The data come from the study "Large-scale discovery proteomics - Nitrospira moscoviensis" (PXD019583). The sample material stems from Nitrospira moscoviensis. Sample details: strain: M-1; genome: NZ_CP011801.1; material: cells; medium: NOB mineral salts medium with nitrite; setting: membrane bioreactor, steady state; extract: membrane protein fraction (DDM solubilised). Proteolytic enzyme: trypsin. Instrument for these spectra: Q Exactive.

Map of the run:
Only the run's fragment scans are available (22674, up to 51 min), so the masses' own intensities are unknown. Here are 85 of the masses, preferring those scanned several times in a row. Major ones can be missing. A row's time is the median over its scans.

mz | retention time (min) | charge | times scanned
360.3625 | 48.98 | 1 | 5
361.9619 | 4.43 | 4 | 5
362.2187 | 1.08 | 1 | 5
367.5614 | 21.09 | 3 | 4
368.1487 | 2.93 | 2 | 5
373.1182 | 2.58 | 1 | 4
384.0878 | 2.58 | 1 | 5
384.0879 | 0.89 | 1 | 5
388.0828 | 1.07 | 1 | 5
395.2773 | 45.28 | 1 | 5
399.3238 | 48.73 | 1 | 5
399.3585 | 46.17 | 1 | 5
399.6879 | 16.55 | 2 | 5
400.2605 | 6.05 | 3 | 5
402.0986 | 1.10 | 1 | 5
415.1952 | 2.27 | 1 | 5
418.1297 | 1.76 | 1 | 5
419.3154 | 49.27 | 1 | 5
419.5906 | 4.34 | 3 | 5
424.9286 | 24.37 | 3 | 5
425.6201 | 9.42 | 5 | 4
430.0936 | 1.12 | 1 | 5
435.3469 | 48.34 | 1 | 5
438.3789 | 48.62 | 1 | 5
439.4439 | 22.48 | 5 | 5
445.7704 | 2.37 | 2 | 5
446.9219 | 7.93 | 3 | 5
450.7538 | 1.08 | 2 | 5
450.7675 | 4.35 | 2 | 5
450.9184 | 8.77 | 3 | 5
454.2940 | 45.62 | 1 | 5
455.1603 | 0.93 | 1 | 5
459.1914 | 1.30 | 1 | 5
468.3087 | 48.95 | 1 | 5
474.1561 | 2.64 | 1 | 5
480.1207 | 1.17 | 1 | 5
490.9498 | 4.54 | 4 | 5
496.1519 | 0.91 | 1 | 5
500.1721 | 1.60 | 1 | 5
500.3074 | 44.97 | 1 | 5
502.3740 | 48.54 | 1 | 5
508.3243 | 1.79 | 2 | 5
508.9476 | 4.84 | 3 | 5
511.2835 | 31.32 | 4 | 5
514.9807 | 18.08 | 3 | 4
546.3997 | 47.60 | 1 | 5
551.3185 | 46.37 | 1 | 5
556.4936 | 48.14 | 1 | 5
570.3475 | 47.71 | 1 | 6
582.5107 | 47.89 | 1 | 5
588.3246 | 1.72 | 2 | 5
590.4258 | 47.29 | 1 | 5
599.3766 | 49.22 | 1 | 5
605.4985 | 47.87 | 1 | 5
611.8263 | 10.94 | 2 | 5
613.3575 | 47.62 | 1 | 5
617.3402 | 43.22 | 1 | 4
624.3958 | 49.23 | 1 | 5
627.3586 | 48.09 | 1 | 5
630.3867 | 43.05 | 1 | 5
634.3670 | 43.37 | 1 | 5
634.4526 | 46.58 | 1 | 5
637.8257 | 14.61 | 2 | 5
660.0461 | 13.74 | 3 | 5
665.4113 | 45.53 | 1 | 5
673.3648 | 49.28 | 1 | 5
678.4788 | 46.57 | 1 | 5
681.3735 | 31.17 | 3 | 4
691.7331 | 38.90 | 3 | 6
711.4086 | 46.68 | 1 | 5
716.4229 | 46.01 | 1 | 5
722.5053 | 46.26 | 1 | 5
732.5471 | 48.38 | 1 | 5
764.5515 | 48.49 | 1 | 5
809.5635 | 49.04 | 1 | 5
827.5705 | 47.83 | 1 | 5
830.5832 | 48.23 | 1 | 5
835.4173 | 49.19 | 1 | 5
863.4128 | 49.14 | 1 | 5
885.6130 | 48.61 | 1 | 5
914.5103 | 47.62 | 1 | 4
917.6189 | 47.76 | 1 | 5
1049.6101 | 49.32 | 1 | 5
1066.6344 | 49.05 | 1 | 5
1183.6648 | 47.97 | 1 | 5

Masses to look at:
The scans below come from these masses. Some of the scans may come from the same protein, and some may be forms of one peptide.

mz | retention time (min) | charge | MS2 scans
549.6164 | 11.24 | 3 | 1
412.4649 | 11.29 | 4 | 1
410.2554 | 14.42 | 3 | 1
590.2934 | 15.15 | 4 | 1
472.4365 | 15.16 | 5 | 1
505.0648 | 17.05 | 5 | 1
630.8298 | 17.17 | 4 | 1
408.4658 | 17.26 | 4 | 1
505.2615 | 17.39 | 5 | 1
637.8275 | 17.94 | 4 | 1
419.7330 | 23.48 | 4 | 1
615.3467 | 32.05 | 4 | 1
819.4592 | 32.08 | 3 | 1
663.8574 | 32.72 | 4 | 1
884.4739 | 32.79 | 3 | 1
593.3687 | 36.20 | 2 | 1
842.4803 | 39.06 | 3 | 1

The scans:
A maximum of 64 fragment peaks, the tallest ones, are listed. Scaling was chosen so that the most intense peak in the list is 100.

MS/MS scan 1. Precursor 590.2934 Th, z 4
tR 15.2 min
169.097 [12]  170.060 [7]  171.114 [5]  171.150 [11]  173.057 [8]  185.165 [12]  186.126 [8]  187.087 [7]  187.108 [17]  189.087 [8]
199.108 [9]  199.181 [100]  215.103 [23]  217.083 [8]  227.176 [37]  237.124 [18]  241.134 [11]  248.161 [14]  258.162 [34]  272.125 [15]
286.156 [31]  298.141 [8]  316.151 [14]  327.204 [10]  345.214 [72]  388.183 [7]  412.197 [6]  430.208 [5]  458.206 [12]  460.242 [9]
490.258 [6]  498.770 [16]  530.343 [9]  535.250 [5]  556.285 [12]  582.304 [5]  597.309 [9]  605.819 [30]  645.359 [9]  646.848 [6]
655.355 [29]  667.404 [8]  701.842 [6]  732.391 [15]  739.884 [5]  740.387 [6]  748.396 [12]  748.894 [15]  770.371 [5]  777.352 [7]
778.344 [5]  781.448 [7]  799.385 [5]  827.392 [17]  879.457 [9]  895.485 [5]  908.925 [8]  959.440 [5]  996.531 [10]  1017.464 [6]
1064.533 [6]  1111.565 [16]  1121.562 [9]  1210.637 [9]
Ranking:
1) IIVDTYGGHGSHGGGAFSGKDPTK (0.99)
Identified fragments: 171.114 -> int(PT-CO), 186.126 -> int(GK), 187.108 -> int(VD-CO), 189.087 -> int(DT-CO), 199.108 -> int(PT), 199.181 -> a(2), 215.103 -> int(VD), 217.083 -> int(DT), 227.176 -> b(2), 248.161 -> y(2), 286.156 -> y(5)-NH3(2+), 298.141 -> int(VDT-H2O), 316.151 -> int(VDT), 327.204 -> y(3)-H2O, 345.214 -> y(3), 388.183 -> int(SGKD), 460.242 -> y(4), 645.359 -> y(6), 701.842 -> y(15)(2+), 732.391 -> y(7), 770.371 -> y(16)(2+), 827.392 -> y(18)(2+), 879.457 -> y(8), 908.925 -> y(19)(2+), 959.440 -> y(20)(2+), 1064.533 -> y(11), 1121.562 -> y(12)

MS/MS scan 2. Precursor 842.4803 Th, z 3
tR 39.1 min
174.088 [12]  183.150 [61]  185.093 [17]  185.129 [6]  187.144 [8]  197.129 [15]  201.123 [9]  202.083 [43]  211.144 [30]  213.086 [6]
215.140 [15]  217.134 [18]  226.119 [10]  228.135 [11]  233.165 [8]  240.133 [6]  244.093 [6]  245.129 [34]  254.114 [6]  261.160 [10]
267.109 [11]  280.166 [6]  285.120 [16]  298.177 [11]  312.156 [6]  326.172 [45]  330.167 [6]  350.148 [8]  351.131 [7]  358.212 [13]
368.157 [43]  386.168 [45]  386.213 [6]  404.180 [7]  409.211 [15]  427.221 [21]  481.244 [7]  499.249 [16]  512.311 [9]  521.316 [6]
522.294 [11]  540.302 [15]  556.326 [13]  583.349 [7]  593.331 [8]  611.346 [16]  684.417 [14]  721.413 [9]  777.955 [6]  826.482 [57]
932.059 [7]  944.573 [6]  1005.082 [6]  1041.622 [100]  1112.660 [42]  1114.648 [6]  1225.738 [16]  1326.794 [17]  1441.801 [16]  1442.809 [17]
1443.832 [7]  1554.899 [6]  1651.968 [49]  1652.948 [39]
Ranking:
1) NSTTIFPIPIDTLAPFIKGLNRP (0.99)
Identified fragments: 174.088 -> a(2), 183.150 -> int(PI-CO), 185.129 -> int(LA), 187.144 -> int(TI-CO), 197.129 -> int(TI-H2O), 202.083 -> b(2), 211.144 -> int(PI), 215.140 -> int(TI), 217.134 -> int(FP-CO), 228.135 -> int(LN), 233.165 -> int(IF-CO), 245.129 -> int(FP), 261.160 -> int(IF), 285.120 -> b(3)-H2O, 312.156 -> int(IDT-H2O), 326.172 -> int(PID), 330.167 -> int(IDT), 358.212 -> int(IFP), 386.168 -> b(4)-H2O, 386.213 -> y(3), 404.180 -> b(4), 427.221 -> int(PIDT), 499.249 -> b(5)-H2O, 521.316 -> y(9)(2+), 540.302 -> int(PIDTL), 556.326 -> y(5), 684.417 -> y(6), 721.413 -> y(13)(2+), 777.955 -> y(14)(2+), 826.482 -> y(15)(2+), 944.573 -> y(8), 1005.082 -> y(18)(2+), 1041.622 -> y(9), 1112.660 -> y(10), 1225.738 -> y(11), 1326.794 -> y(12), 1441.801 -> y(13), 1442.809 -> y(13) isotope, 1554.899 -> y(14), 1651.968 -> y(15)

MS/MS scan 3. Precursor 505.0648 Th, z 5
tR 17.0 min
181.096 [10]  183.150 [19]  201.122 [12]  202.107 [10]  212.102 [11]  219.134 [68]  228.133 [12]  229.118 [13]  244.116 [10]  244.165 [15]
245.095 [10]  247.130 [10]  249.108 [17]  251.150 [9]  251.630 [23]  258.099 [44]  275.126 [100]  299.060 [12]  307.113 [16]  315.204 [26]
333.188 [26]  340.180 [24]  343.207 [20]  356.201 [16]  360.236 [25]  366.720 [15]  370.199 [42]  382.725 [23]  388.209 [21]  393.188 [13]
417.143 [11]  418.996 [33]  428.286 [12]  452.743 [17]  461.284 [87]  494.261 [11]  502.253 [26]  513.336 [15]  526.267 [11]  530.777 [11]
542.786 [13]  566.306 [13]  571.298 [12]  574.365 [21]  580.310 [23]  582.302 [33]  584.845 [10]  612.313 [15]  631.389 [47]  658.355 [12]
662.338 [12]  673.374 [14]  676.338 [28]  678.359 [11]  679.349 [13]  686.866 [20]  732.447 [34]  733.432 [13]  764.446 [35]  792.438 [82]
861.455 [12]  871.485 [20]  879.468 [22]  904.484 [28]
Ranking:
1) HHINPTGRFVVGGPM[Oxidation]GDTGLTGRK selected as M+1 (0.99)
Identified fragments: 212.102 -> int(NP), 228.133 -> int(IN), 245.095 -> int(PM[Oxidation]), 247.130 -> a(2), 251.150 -> int(HI), 251.630 -> b(4)(2+), 275.126 -> b(2), 343.207 -> y(3)-NH3, 360.236 -> y(3), 366.720 -> y(7)(2+), 370.199 -> b(3)-H2O, 388.209 -> b(3), 417.143 -> int(PM[Oxidation]GD), 452.743 -> y(9)(2+), 461.284 -> y(4), 494.261 -> y(10)-CH4SO(2+), 502.253 -> b(4), 526.267 -> y(10)(2+), 530.777 -> b(9)(2+), 574.365 -> y(5), 580.310 -> b(10)(2+), 631.389 -> y(6), 658.355 -> b(12)(2+), 678.359 -> b(13)-NH3(2+), 686.866 -> b(13)(2+), 904.484 -> y(9)

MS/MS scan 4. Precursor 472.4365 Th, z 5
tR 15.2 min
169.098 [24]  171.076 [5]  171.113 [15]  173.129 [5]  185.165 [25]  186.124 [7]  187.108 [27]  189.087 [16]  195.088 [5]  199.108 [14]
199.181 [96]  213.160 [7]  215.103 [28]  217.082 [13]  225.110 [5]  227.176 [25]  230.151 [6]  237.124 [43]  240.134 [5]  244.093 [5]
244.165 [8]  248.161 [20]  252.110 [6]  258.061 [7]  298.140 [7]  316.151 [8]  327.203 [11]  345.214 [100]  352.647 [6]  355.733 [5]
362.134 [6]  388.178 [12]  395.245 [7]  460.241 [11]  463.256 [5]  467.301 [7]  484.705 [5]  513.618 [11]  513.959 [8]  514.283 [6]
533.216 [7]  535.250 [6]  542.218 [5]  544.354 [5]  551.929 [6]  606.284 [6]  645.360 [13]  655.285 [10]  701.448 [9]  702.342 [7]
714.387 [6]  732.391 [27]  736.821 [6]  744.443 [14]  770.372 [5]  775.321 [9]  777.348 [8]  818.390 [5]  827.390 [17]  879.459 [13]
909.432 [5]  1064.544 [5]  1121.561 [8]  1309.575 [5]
Same neutral mass as scan 1, at another charge and at about the same time. Recurring here: that scan's y(4), y(6), y(7), y(8), y(11), y(12), y(16)(2+) and y(18)(2+).
Ranking:
1) IIVDTYGGHGSHGGGAFSGKDPTK (0.99)
Identified fragments: 171.113 -> int(PT-CO), 185.165 -> int(IV-CO), 186.124 -> int(GK), 187.108 -> int(VD-CO), 189.087 -> int(DT-CO), 195.088 -> int(GH), 199.108 -> int(PT), 199.181 -> a(2), 213.160 -> int(IV), 215.103 -> int(VD), 217.082 -> int(DT), 227.176 -> b(2), 230.151 -> y(2)-H2O, 248.161 -> y(2), 252.110 -> int(GGH), 298.140 -> int(VDT-H2O), 316.151 -> int(VDT), 327.203 -> y(3)-H2O, 345.214 -> y(3), 460.241 -> y(4), 551.929 -> y(18)(3+), 606.284 -> y(19)(3+), 645.360 -> y(6), 714.387 -> y(7)-H2O, 732.391 -> y(7), 770.372 -> y(16)(2+), 818.390 -> y(18)-H2O(2+), 827.390 -> y(18)(2+), 879.459 -> y(8), 1064.544 -> y(11), 1121.561 -> y(12)

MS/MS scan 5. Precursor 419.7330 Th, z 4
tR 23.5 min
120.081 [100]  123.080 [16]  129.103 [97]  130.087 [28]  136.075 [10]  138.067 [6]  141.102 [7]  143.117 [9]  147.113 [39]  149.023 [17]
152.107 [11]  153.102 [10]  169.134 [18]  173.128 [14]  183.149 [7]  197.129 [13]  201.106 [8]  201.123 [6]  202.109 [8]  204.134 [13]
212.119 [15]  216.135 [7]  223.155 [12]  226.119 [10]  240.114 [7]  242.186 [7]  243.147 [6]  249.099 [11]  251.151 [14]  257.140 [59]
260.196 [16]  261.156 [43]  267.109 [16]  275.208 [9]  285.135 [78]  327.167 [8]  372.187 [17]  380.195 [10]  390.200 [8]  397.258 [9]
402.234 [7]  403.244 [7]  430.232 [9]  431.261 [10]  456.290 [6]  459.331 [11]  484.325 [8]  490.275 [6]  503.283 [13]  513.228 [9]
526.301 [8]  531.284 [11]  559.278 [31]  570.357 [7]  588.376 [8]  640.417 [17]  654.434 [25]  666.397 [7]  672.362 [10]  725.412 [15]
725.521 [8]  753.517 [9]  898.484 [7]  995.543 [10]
Ranking:
1) HFPMTPRGIIEHLK (0.90)
Identified fragments: 120.081 -> imm F, 129.103 -> y(1)-H2O, 130.087 -> y(1)-NH3, 147.113 -> y(1), 242.186 -> y(2)-H2O, 257.140 -> a(2), 260.196 -> y(2), 285.135 -> b(2), 380.195 -> int(IEH), 397.258 -> y(3), 513.228 -> b(4), 526.301 -> y(4), 666.397 -> int(PRGIIE)

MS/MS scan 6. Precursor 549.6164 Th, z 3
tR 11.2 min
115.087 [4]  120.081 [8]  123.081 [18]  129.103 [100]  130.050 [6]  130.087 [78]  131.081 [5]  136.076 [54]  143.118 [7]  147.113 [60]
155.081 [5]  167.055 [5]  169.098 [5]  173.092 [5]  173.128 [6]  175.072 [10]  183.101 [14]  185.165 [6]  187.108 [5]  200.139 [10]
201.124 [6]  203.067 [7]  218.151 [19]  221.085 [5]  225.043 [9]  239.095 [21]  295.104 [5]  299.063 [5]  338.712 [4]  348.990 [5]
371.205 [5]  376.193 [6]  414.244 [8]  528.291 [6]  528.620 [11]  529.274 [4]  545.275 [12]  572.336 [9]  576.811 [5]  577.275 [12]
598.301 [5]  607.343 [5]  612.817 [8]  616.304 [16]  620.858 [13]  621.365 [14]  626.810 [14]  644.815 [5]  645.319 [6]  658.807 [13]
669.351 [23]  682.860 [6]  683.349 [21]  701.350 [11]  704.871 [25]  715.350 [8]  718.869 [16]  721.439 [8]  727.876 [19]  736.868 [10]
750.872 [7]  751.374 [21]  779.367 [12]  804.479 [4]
Ranking:
1) VDRSASYM[Oxidation]ARYIAK (0.99)
Identified fragments: 129.103 -> y(1)-H2O, 130.087 -> y(1)-NH3, 136.076 -> imm Y, 147.113 -> y(1), 187.108 -> a(2), 200.139 -> y(2)-H2O, 201.124 -> y(2)-NH3, 218.151 -> y(2), 371.205 -> b(3), 529.274 -> b(5), 577.275 -> b(10)(2+), 598.301 -> b(6)-H2O, 616.304 -> b(6), 658.807 -> b(11)(2+), 715.350 -> b(12)(2+), 721.439 -> y(6), 750.872 -> b(13)(2+), 751.374 -> a(7), 779.367 -> b(7), 804.479 -> y(7)-CH4SO

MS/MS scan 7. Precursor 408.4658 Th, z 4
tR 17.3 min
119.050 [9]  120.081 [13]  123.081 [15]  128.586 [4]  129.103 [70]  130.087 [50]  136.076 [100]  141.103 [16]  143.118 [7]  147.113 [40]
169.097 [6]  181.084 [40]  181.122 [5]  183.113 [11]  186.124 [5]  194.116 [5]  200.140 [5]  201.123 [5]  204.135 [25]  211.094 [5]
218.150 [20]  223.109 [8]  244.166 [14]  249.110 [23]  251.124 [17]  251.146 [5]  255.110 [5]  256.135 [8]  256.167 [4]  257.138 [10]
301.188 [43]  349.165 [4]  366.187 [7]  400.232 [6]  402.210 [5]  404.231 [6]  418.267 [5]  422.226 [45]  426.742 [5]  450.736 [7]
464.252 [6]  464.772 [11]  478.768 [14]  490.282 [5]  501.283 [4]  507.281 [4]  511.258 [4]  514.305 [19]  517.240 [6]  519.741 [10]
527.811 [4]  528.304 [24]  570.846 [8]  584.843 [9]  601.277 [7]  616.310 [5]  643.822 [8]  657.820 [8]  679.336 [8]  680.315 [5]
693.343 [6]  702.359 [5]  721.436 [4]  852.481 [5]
Against scan 6, this peptide measures about 15.99 Da lighter. The peaks in common include scan 6's b(6), y(1), y(2) and y(6).
Ranking:
1) VDRSASYMARYIAK (0.90)
Identified fragments: 129.103 -> y(1)-H2O, 130.087 -> y(1)-NH3, 136.076 -> imm Y, 147.113 -> y(1), 200.140 -> y(2)-H2O, 201.123 -> y(2)-NH3, 218.150 -> y(2), 256.135 -> b(5)-H2O(2+), 402.210 -> int(RSAS), 426.742 -> y(7)(2+), 511.258 -> y(13)(3+), 616.310 -> b(6), 721.436 -> y(6), 852.481 -> y(7)

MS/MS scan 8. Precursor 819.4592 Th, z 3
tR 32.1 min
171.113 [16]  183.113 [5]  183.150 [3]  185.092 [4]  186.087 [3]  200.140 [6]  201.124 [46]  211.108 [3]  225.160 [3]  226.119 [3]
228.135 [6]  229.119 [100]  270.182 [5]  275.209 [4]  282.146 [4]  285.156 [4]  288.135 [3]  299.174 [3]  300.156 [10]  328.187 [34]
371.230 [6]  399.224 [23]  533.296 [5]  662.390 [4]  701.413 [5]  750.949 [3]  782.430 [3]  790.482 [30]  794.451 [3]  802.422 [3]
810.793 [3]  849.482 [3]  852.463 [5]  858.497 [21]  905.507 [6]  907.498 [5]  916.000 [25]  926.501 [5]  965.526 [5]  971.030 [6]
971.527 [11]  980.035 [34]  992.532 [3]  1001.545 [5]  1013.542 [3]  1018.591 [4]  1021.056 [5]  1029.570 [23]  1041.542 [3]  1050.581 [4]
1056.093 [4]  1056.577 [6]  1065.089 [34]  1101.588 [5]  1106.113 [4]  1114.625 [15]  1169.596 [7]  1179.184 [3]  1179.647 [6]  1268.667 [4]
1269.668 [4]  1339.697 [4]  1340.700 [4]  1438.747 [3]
Ranking:
1) VEVAVQDSQVQRVLDTITRTAK (0.99)
Identified fragments: 171.113 -> int(VA), 200.140 -> y(2)-H2O, 201.124 -> a(2), 211.108 -> b(2)-H2O, 228.135 -> int(VQ), 229.119 -> b(2), 270.182 -> int(VAV), 282.146 -> int(EVA-H2O), 299.174 -> int(AVQ), 300.156 -> int(EVA), 328.187 -> b(3), 371.230 -> a(4), 399.224 -> b(4), 701.413 -> y(12)(2+), 750.949 -> y(13)(2+), 790.482 -> y(7), 849.482 -> y(15)-H2O(2+), 858.497 -> y(15)(2+), 905.507 -> y(8), 907.498 -> y(16)-NH3(2+), 916.000 -> y(16)(2+), 971.030 -> y(17)-H2O(2+), 971.527 -> y(17)-NH3(2+), 980.035 -> y(17)(2+), 1018.591 -> y(9), 1021.056 -> y(18)-NH3(2+), 1029.570 -> y(18)(2+), 1056.093 -> y(19)-H2O(2+), 1056.577 -> y(19)-NH3(2+), 1065.089 -> y(19)(2+), 1106.113 -> y(20)-NH3(2+), 1114.625 -> y(20)(2+), 1339.697 -> b(12), 1340.700 -> b(12) isotope

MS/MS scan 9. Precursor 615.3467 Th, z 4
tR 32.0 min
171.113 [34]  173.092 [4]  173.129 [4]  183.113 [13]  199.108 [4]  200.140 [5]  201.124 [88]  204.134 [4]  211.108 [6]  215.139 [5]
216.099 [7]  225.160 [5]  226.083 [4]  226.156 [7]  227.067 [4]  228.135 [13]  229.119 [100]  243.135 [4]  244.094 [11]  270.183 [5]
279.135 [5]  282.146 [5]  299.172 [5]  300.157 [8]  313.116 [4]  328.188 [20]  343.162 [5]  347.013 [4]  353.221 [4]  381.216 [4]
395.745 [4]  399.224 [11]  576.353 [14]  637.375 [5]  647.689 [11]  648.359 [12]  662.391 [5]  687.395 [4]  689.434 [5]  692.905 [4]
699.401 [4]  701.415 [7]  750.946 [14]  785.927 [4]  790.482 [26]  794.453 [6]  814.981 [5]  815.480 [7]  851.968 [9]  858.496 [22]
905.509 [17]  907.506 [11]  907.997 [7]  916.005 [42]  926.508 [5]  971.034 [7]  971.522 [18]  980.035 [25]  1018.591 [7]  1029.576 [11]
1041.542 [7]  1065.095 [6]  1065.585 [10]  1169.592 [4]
Ranking:
1) VEVAVQDSQVQRVLDTITRTAK selected as M+2 (0.99)
Identified fragments: 171.113 -> int(VA), 173.092 -> int(TA), 200.140 -> y(2)-H2O, 201.124 -> a(2), 211.108 -> b(2)-H2O, 215.139 -> int(TI), 216.099 -> int(SQ), 228.135 -> int(VQ), 229.119 -> b(2), 244.094 -> int(QD), 270.183 -> int(VAV), 282.146 -> int(EVA-H2O), 299.172 -> int(AVQ), 300.157 -> int(EVA), 328.188 -> b(3), 343.162 -> int(VQD), 381.216 -> b(4)-H2O, 395.745 -> y(7)(2+), 399.224 -> b(4), 576.353 -> y(5), 689.434 -> y(6), 692.905 -> y(12)-NH3(2+), 701.415 -> y(12)(2+), 750.946 -> y(13)(2+), 790.482 -> y(7), 814.981 -> y(14)(2+), 815.480 -> y(14)(2+) isotope, 858.496 -> y(15)(2+), 905.509 -> y(8), 907.506 -> y(16)-NH3(2+), 916.005 -> y(16)(2+), 971.034 -> y(17)-H2O(2+), 971.522 -> y(17)-NH3(2+), 980.035 -> y(17)(2+), 1018.591 -> y(9), 1029.576 -> y(18)(2+), 1065.095 -> y(19)(2+)

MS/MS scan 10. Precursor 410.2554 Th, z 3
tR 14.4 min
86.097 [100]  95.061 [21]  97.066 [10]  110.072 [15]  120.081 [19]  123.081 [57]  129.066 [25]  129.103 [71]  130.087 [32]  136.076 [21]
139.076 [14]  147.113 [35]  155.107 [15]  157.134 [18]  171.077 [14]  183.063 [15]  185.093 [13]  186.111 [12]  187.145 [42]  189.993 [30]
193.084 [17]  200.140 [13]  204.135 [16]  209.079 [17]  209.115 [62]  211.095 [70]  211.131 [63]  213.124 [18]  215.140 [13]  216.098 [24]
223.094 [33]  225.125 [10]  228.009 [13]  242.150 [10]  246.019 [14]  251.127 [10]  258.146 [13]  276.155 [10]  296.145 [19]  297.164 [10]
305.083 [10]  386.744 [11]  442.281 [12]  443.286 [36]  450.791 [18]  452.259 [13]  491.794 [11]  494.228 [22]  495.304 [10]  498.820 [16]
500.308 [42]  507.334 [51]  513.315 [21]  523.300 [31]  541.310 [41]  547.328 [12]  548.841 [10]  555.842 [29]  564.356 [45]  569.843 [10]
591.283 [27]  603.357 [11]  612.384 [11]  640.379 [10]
Ranking:
1) TNLARLLRSGK (0.99)
Identified fragments: 86.097 -> imm L/I, 129.103 -> y(1)-H2O, 130.087 -> y(1)-NH3, 147.113 -> y(1), 204.135 -> y(2), 216.098 -> b(2), 442.281 -> y(8)-NH3(2+), 450.791 -> y(8)(2+), 498.820 -> y(9)-NH3(2+), 507.334 -> y(9)(2+), 513.315 -> b(9)(2+), 555.842 -> y(10)-NH3(2+), 564.356 -> y(10)(2+)

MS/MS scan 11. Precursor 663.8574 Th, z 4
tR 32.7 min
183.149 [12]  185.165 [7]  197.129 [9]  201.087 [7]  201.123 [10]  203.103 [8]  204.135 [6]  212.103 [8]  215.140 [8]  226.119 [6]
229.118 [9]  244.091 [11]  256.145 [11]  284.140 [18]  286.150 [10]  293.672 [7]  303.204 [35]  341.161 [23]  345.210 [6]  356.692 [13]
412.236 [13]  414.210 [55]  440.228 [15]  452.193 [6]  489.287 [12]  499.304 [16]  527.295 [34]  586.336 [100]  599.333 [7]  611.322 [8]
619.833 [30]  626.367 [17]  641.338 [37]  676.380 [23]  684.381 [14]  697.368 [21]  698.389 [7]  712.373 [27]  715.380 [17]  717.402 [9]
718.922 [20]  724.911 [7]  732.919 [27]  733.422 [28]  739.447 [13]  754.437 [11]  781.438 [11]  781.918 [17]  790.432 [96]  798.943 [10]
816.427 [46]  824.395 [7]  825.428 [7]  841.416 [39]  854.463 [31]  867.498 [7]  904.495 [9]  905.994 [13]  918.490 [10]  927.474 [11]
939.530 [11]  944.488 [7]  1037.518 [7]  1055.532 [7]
Ranking:
1) REQINAELQRIIDQQTEPWGVK selected as M+1 (0.99)
Identified fragments: 201.087 -> int(AE), 201.123 -> int(ID-CO), 229.118 -> int(ID), 256.145 -> int(PW-CO), 284.140 -> int(PW), 286.150 -> b(2), 293.672 -> y(5)(2+), 303.204 -> y(3), 341.161 -> int(PWG), 356.692 -> b(6)(2+), 414.210 -> b(3), 440.228 -> int(PWGV), 489.287 -> y(4), 499.304 -> a(4), 527.295 -> b(4), 586.336 -> y(5), 611.322 -> b(10)-NH3(2+), 619.833 -> b(10)(2+), 641.338 -> b(5), 676.380 -> b(11)(2+), 684.381 -> a(6), 697.368 -> y(6)-H2O, 712.373 -> b(6), 715.380 -> y(6), 732.919 -> b(12)(2+), 733.422 -> b(12)(2+) isotope, 781.918 -> b(13)-NH3(2+), 790.432 -> b(13)(2+), 816.427 -> y(7), 824.395 -> b(7)-NH3, 841.416 -> b(7), 854.463 -> b(14)(2+), 905.994 -> y(15)(2+), 918.490 -> b(15)(2+), 944.488 -> y(8)

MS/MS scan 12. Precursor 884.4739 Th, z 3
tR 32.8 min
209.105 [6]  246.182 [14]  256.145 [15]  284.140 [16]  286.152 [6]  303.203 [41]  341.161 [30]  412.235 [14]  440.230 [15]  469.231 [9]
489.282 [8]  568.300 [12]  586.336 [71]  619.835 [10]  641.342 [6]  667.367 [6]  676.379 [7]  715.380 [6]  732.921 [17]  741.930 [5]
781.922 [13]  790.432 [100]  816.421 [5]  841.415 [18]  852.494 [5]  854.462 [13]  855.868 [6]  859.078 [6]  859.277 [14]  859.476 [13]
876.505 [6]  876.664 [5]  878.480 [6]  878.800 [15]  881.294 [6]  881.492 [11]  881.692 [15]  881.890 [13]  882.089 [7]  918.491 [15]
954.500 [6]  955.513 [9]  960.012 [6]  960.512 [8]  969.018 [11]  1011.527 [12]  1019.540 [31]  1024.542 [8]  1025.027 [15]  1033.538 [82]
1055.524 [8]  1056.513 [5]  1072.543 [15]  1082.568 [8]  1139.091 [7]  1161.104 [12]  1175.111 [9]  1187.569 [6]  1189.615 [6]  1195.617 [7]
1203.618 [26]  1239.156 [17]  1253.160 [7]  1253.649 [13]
Ranking:
1) REQINAELQRIIDQQTEPWGVK (0.99)
Identified fragments: 246.182 -> y(2), 256.145 -> int(PW-CO), 284.140 -> int(PW), 286.152 -> b(2), 303.203 -> y(3), 341.161 -> int(PWG), 440.230 -> int(PWGV), 489.282 -> y(4), 586.336 -> y(5), 619.835 -> b(10)(2+), 641.342 -> b(5), 667.367 -> b(11)-H2O(2+), 676.379 -> b(11)(2+), 715.380 -> y(6), 732.921 -> b(12)(2+), 781.922 -> b(13)-NH3(2+), 790.432 -> b(13)(2+), 816.421 -> y(7), 841.415 -> b(7), 854.462 -> b(14)(2+), 878.800 -> p-NH3(3+), 918.491 -> b(15)(2+), 954.500 -> b(8), 960.012 -> b(16)-H2O(2+), 960.512 -> b(16)-H2O(2+) isotope, 969.018 -> b(16)(2+), 1025.027 -> b(17)-NH3(2+), 1033.538 -> b(17)(2+), 1055.524 -> y(9)-NH3, 1072.543 -> y(9), 1082.568 -> b(9), 1175.111 -> b(19)(2+), 1187.569 -> y(10), 1203.618 -> b(20)(2+), 1239.156 -> y(21)-H2O(2+), 1253.160 -> b(21)(2+)

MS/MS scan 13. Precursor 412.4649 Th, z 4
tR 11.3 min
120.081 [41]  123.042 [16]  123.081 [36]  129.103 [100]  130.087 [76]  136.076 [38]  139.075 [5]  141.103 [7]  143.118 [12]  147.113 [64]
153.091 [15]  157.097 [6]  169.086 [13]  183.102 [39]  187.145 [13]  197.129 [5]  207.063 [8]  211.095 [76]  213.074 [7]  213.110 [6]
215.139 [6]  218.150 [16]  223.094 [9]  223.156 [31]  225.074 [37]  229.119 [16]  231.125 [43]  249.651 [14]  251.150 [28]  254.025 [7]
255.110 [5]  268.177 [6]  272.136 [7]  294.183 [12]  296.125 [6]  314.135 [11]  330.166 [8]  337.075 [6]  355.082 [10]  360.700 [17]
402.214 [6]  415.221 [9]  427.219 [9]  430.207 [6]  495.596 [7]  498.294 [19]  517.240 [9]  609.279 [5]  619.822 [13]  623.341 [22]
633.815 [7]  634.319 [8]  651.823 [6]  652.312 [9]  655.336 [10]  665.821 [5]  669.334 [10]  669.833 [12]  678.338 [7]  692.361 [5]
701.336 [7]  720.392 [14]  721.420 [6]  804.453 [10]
Ranking:
1) VDRSASYM[Oxidation]ARYIAK (0.60)
Identified fragments: 129.103 -> y(1)-H2O, 130.087 -> y(1)-NH3, 136.076 -> imm Y, 147.113 -> y(1), 218.150 -> y(2)

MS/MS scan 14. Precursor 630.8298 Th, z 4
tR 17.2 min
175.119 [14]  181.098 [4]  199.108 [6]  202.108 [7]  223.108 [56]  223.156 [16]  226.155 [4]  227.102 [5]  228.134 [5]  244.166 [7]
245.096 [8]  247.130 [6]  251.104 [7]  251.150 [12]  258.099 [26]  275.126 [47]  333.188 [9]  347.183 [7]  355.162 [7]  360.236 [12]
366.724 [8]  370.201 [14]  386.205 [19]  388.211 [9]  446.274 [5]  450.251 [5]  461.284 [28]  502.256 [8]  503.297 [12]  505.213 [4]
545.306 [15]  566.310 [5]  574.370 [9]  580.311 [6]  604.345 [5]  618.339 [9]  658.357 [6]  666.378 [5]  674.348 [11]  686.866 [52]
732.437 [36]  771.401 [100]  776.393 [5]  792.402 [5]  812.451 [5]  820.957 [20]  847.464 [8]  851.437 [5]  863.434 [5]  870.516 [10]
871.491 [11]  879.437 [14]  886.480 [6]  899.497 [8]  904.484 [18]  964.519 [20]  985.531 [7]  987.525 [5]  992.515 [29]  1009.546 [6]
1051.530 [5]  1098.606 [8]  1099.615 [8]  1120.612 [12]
Ranking:
1) HHINPTGRFVVGGPM[Oxidation]GDTGLTGRK (0.99)
Identified fragments: 247.130 -> a(2), 275.126 -> b(2), 360.236 -> y(3), 366.724 -> y(7)(2+), 370.201 -> b(3)-H2O, 388.211 -> b(3), 461.284 -> y(4), 502.256 -> b(4), 574.370 -> y(5), 580.311 -> b(10)(2+), 658.357 -> b(12)(2+), 686.866 -> b(13)(2+), 732.437 -> y(7), 847.464 -> y(8), 886.480 -> y(9)-H2O, 904.484 -> y(9), 987.525 -> y(10)-CH4SO, 1051.530 -> y(10)

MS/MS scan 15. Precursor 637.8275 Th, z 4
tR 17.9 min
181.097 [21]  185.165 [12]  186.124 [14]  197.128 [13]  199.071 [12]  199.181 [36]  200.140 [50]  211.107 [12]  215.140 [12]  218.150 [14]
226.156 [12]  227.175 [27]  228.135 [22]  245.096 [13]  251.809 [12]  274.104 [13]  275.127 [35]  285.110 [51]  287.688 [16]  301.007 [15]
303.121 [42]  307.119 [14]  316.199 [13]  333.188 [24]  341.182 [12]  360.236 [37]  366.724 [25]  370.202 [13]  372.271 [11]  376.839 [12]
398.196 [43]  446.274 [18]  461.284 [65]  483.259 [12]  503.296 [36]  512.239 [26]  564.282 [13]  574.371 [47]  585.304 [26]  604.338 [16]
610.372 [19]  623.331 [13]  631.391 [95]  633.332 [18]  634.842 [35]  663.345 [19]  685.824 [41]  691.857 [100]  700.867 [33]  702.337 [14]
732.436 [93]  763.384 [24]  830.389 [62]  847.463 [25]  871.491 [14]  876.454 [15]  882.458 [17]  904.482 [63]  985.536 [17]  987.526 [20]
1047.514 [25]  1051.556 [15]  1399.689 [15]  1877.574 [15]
Ranking:
1) [Formyl]-HHINPTGRFVVGGPM[Oxidation]GDTGLTGRK (0.40)
Identified fragments: 197.128 -> int(LT-H2O), 200.140 -> int(IN-CO), 215.140 -> int(LT), 228.135 -> int(IN), 245.096 -> int(PM[Oxidation]), 274.104 -> int(GDT), 275.127 -> a(2), 285.110 -> b(2)-H2O, 287.688 -> y(5)(2+), 303.121 -> b(2), 316.199 -> y(6)(2+), 360.236 -> y(3), 366.724 -> y(7)(2+), 398.196 -> b(3)-H2O, 461.284 -> y(4), 512.239 -> b(4)-H2O, 574.371 -> y(5), 585.304 -> b(10)-H2O(2+), 631.391 -> y(6), 633.332 -> p-H2O(4+), 634.842 -> b(11)-H2O(2+), 663.345 -> b(12)-H2O(2+), 691.857 -> b(13)-H2O(2+), 700.867 -> b(13)(2+), 732.436 -> y(7), 847.463 -> y(8), 882.458 -> y(17)(2+), 904.482 -> y(9), 987.526 -> y(10)-CH4SO

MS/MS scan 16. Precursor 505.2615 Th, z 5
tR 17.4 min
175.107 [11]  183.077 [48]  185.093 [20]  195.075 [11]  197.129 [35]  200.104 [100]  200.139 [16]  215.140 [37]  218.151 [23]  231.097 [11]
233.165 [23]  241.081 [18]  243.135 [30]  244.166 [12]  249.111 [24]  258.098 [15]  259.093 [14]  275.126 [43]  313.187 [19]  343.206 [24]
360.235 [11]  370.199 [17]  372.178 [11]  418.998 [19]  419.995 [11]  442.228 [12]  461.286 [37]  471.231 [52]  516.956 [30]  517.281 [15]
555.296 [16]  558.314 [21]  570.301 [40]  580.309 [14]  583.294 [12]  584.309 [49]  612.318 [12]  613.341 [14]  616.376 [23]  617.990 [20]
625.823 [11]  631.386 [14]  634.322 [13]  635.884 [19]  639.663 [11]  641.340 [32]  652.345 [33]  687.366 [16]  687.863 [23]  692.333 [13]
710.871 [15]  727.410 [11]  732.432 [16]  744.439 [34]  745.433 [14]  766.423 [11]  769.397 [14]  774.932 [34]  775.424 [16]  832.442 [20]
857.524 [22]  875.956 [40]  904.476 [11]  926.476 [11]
Ranking:
1) HHIN[Deamidated]PTGRFVVGGPM[Oxidation]GDTGLTGRK selected as M+1 (0.60)
2) HHINPTGRFVVGGPM[Oxidation]GDTGLTGRK selected as M+2 (0.25)
Identified fragments (best match): 275.126 -> b(2), 343.206 -> y(3)-NH3, 360.235 -> y(3), 370.199 -> b(3)-H2O, 461.286 -> y(4), 631.386 -> y(6), 641.340 -> y(19)(3+), 687.366 -> b(13)(2+), 687.863 -> b(13)(2+) isotope, 732.432 -> y(7), 904.476 -> y(9)

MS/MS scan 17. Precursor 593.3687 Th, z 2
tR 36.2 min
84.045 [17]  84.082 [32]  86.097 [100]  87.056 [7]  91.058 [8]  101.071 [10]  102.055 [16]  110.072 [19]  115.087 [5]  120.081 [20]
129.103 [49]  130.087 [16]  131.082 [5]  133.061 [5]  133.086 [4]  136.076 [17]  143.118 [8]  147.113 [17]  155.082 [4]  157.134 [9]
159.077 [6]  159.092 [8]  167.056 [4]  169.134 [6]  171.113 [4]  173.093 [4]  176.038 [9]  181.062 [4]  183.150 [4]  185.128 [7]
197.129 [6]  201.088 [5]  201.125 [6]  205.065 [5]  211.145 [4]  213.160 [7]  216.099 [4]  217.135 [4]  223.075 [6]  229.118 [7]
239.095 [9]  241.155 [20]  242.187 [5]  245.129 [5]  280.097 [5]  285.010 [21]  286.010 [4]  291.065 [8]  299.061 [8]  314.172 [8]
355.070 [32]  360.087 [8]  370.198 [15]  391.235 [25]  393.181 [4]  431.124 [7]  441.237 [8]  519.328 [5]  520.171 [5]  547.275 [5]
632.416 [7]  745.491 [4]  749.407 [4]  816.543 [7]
Ranking:
1) [Formyl]-LVEAIIKPFK (0.85)
Identified fragments: 84.045 -> imm E-H2O, 84.082 -> imm K-NH3, 86.097 -> imm L/I, 102.055 -> imm E, 120.081 -> imm F, 129.103 -> y(1)-H2O, 130.087 -> y(1)-NH3, 147.113 -> y(1), 213.160 -> a(2), 241.155 -> b(2), 314.172 -> int(EAI), 370.198 -> b(3), 391.235 -> y(3), 441.237 -> b(4), 519.328 -> y(4), 632.416 -> y(5), 745.491 -> y(6), 816.543 -> y(7)

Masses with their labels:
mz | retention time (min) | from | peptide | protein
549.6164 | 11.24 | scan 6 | VDRSASYM[Oxidation]ARYIAK | metK
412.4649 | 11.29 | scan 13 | VDRSASYM[Oxidation]ARYIAK (uncertain) | metK, if the peptide is right
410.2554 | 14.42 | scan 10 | TNLARLLRSGK | fbaB
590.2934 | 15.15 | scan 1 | IIVDTYGGHGSHGGGAFSGKDPTK | metK
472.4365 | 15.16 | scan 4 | IIVDTYGGHGSHGGGAFSGKDPTK | metK
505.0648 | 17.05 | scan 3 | HHINPTGRFVVGGPM[Oxidation]GDTGLTGRK selected as M+1 | metK
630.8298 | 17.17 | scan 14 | HHINPTGRFVVGGPM[Oxidation]GDTGLTGRK | metK
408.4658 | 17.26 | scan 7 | VDRSASYMARYIAK | metK
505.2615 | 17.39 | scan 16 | HHIN[Deamidated]PTGRFVVGGPM[Oxidation]GDTGLTGRK selected as M+1 (uncertain) | metK
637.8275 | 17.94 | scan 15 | [Formyl]-HHINPTGRFVVGGPM[Oxidation]GDTGLTGRK (only a guess) | metK, if the peptide is right
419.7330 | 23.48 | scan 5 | HFPMTPRGIIEHLK | metK
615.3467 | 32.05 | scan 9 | VEVAVQDSQVQRVLDTITRTAK selected as M+2 | glnB
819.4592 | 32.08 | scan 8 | VEVAVQDSQVQRVLDTITRTAK | glnB
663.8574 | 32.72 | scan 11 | REQINAELQRIIDQQTEPWGVK selected as M+1 | Protein QmcA (A0A0K2G754)
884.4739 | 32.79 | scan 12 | REQINAELQRIIDQQTEPWGVK | Protein QmcA (A0A0K2G754)
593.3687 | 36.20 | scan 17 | [Formyl]-LVEAIIKPFK | glnB
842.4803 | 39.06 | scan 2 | NSTTIFPIPIDTLAPFIKGLNRP | Protein QmcA (A0A0K2G754)

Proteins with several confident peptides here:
- Scans 1, 3, 4, 5, 6, 7, 14 and 16: 4 peptides of S-adenosylmethionine synthase (metK, A0A0K2G880). These scans cover residues 220-281 and 330-343 of its 382 residues. Scans 13 and 15 may belong here too.
- Scans 2, 11 and 12: 2 peptides of Protein QmcA (NITMOv2_0375, A0A0K2G754). These scans cover residues 135-156 and 232-254 of its 254 residues.
- Scans 8, 9 and 17: 2 peptides of Nitrogen regulatory protein PII (glnB, A0A0K2G9Q0). These scans cover residues 3-12 and 61-82 of its 112 residues.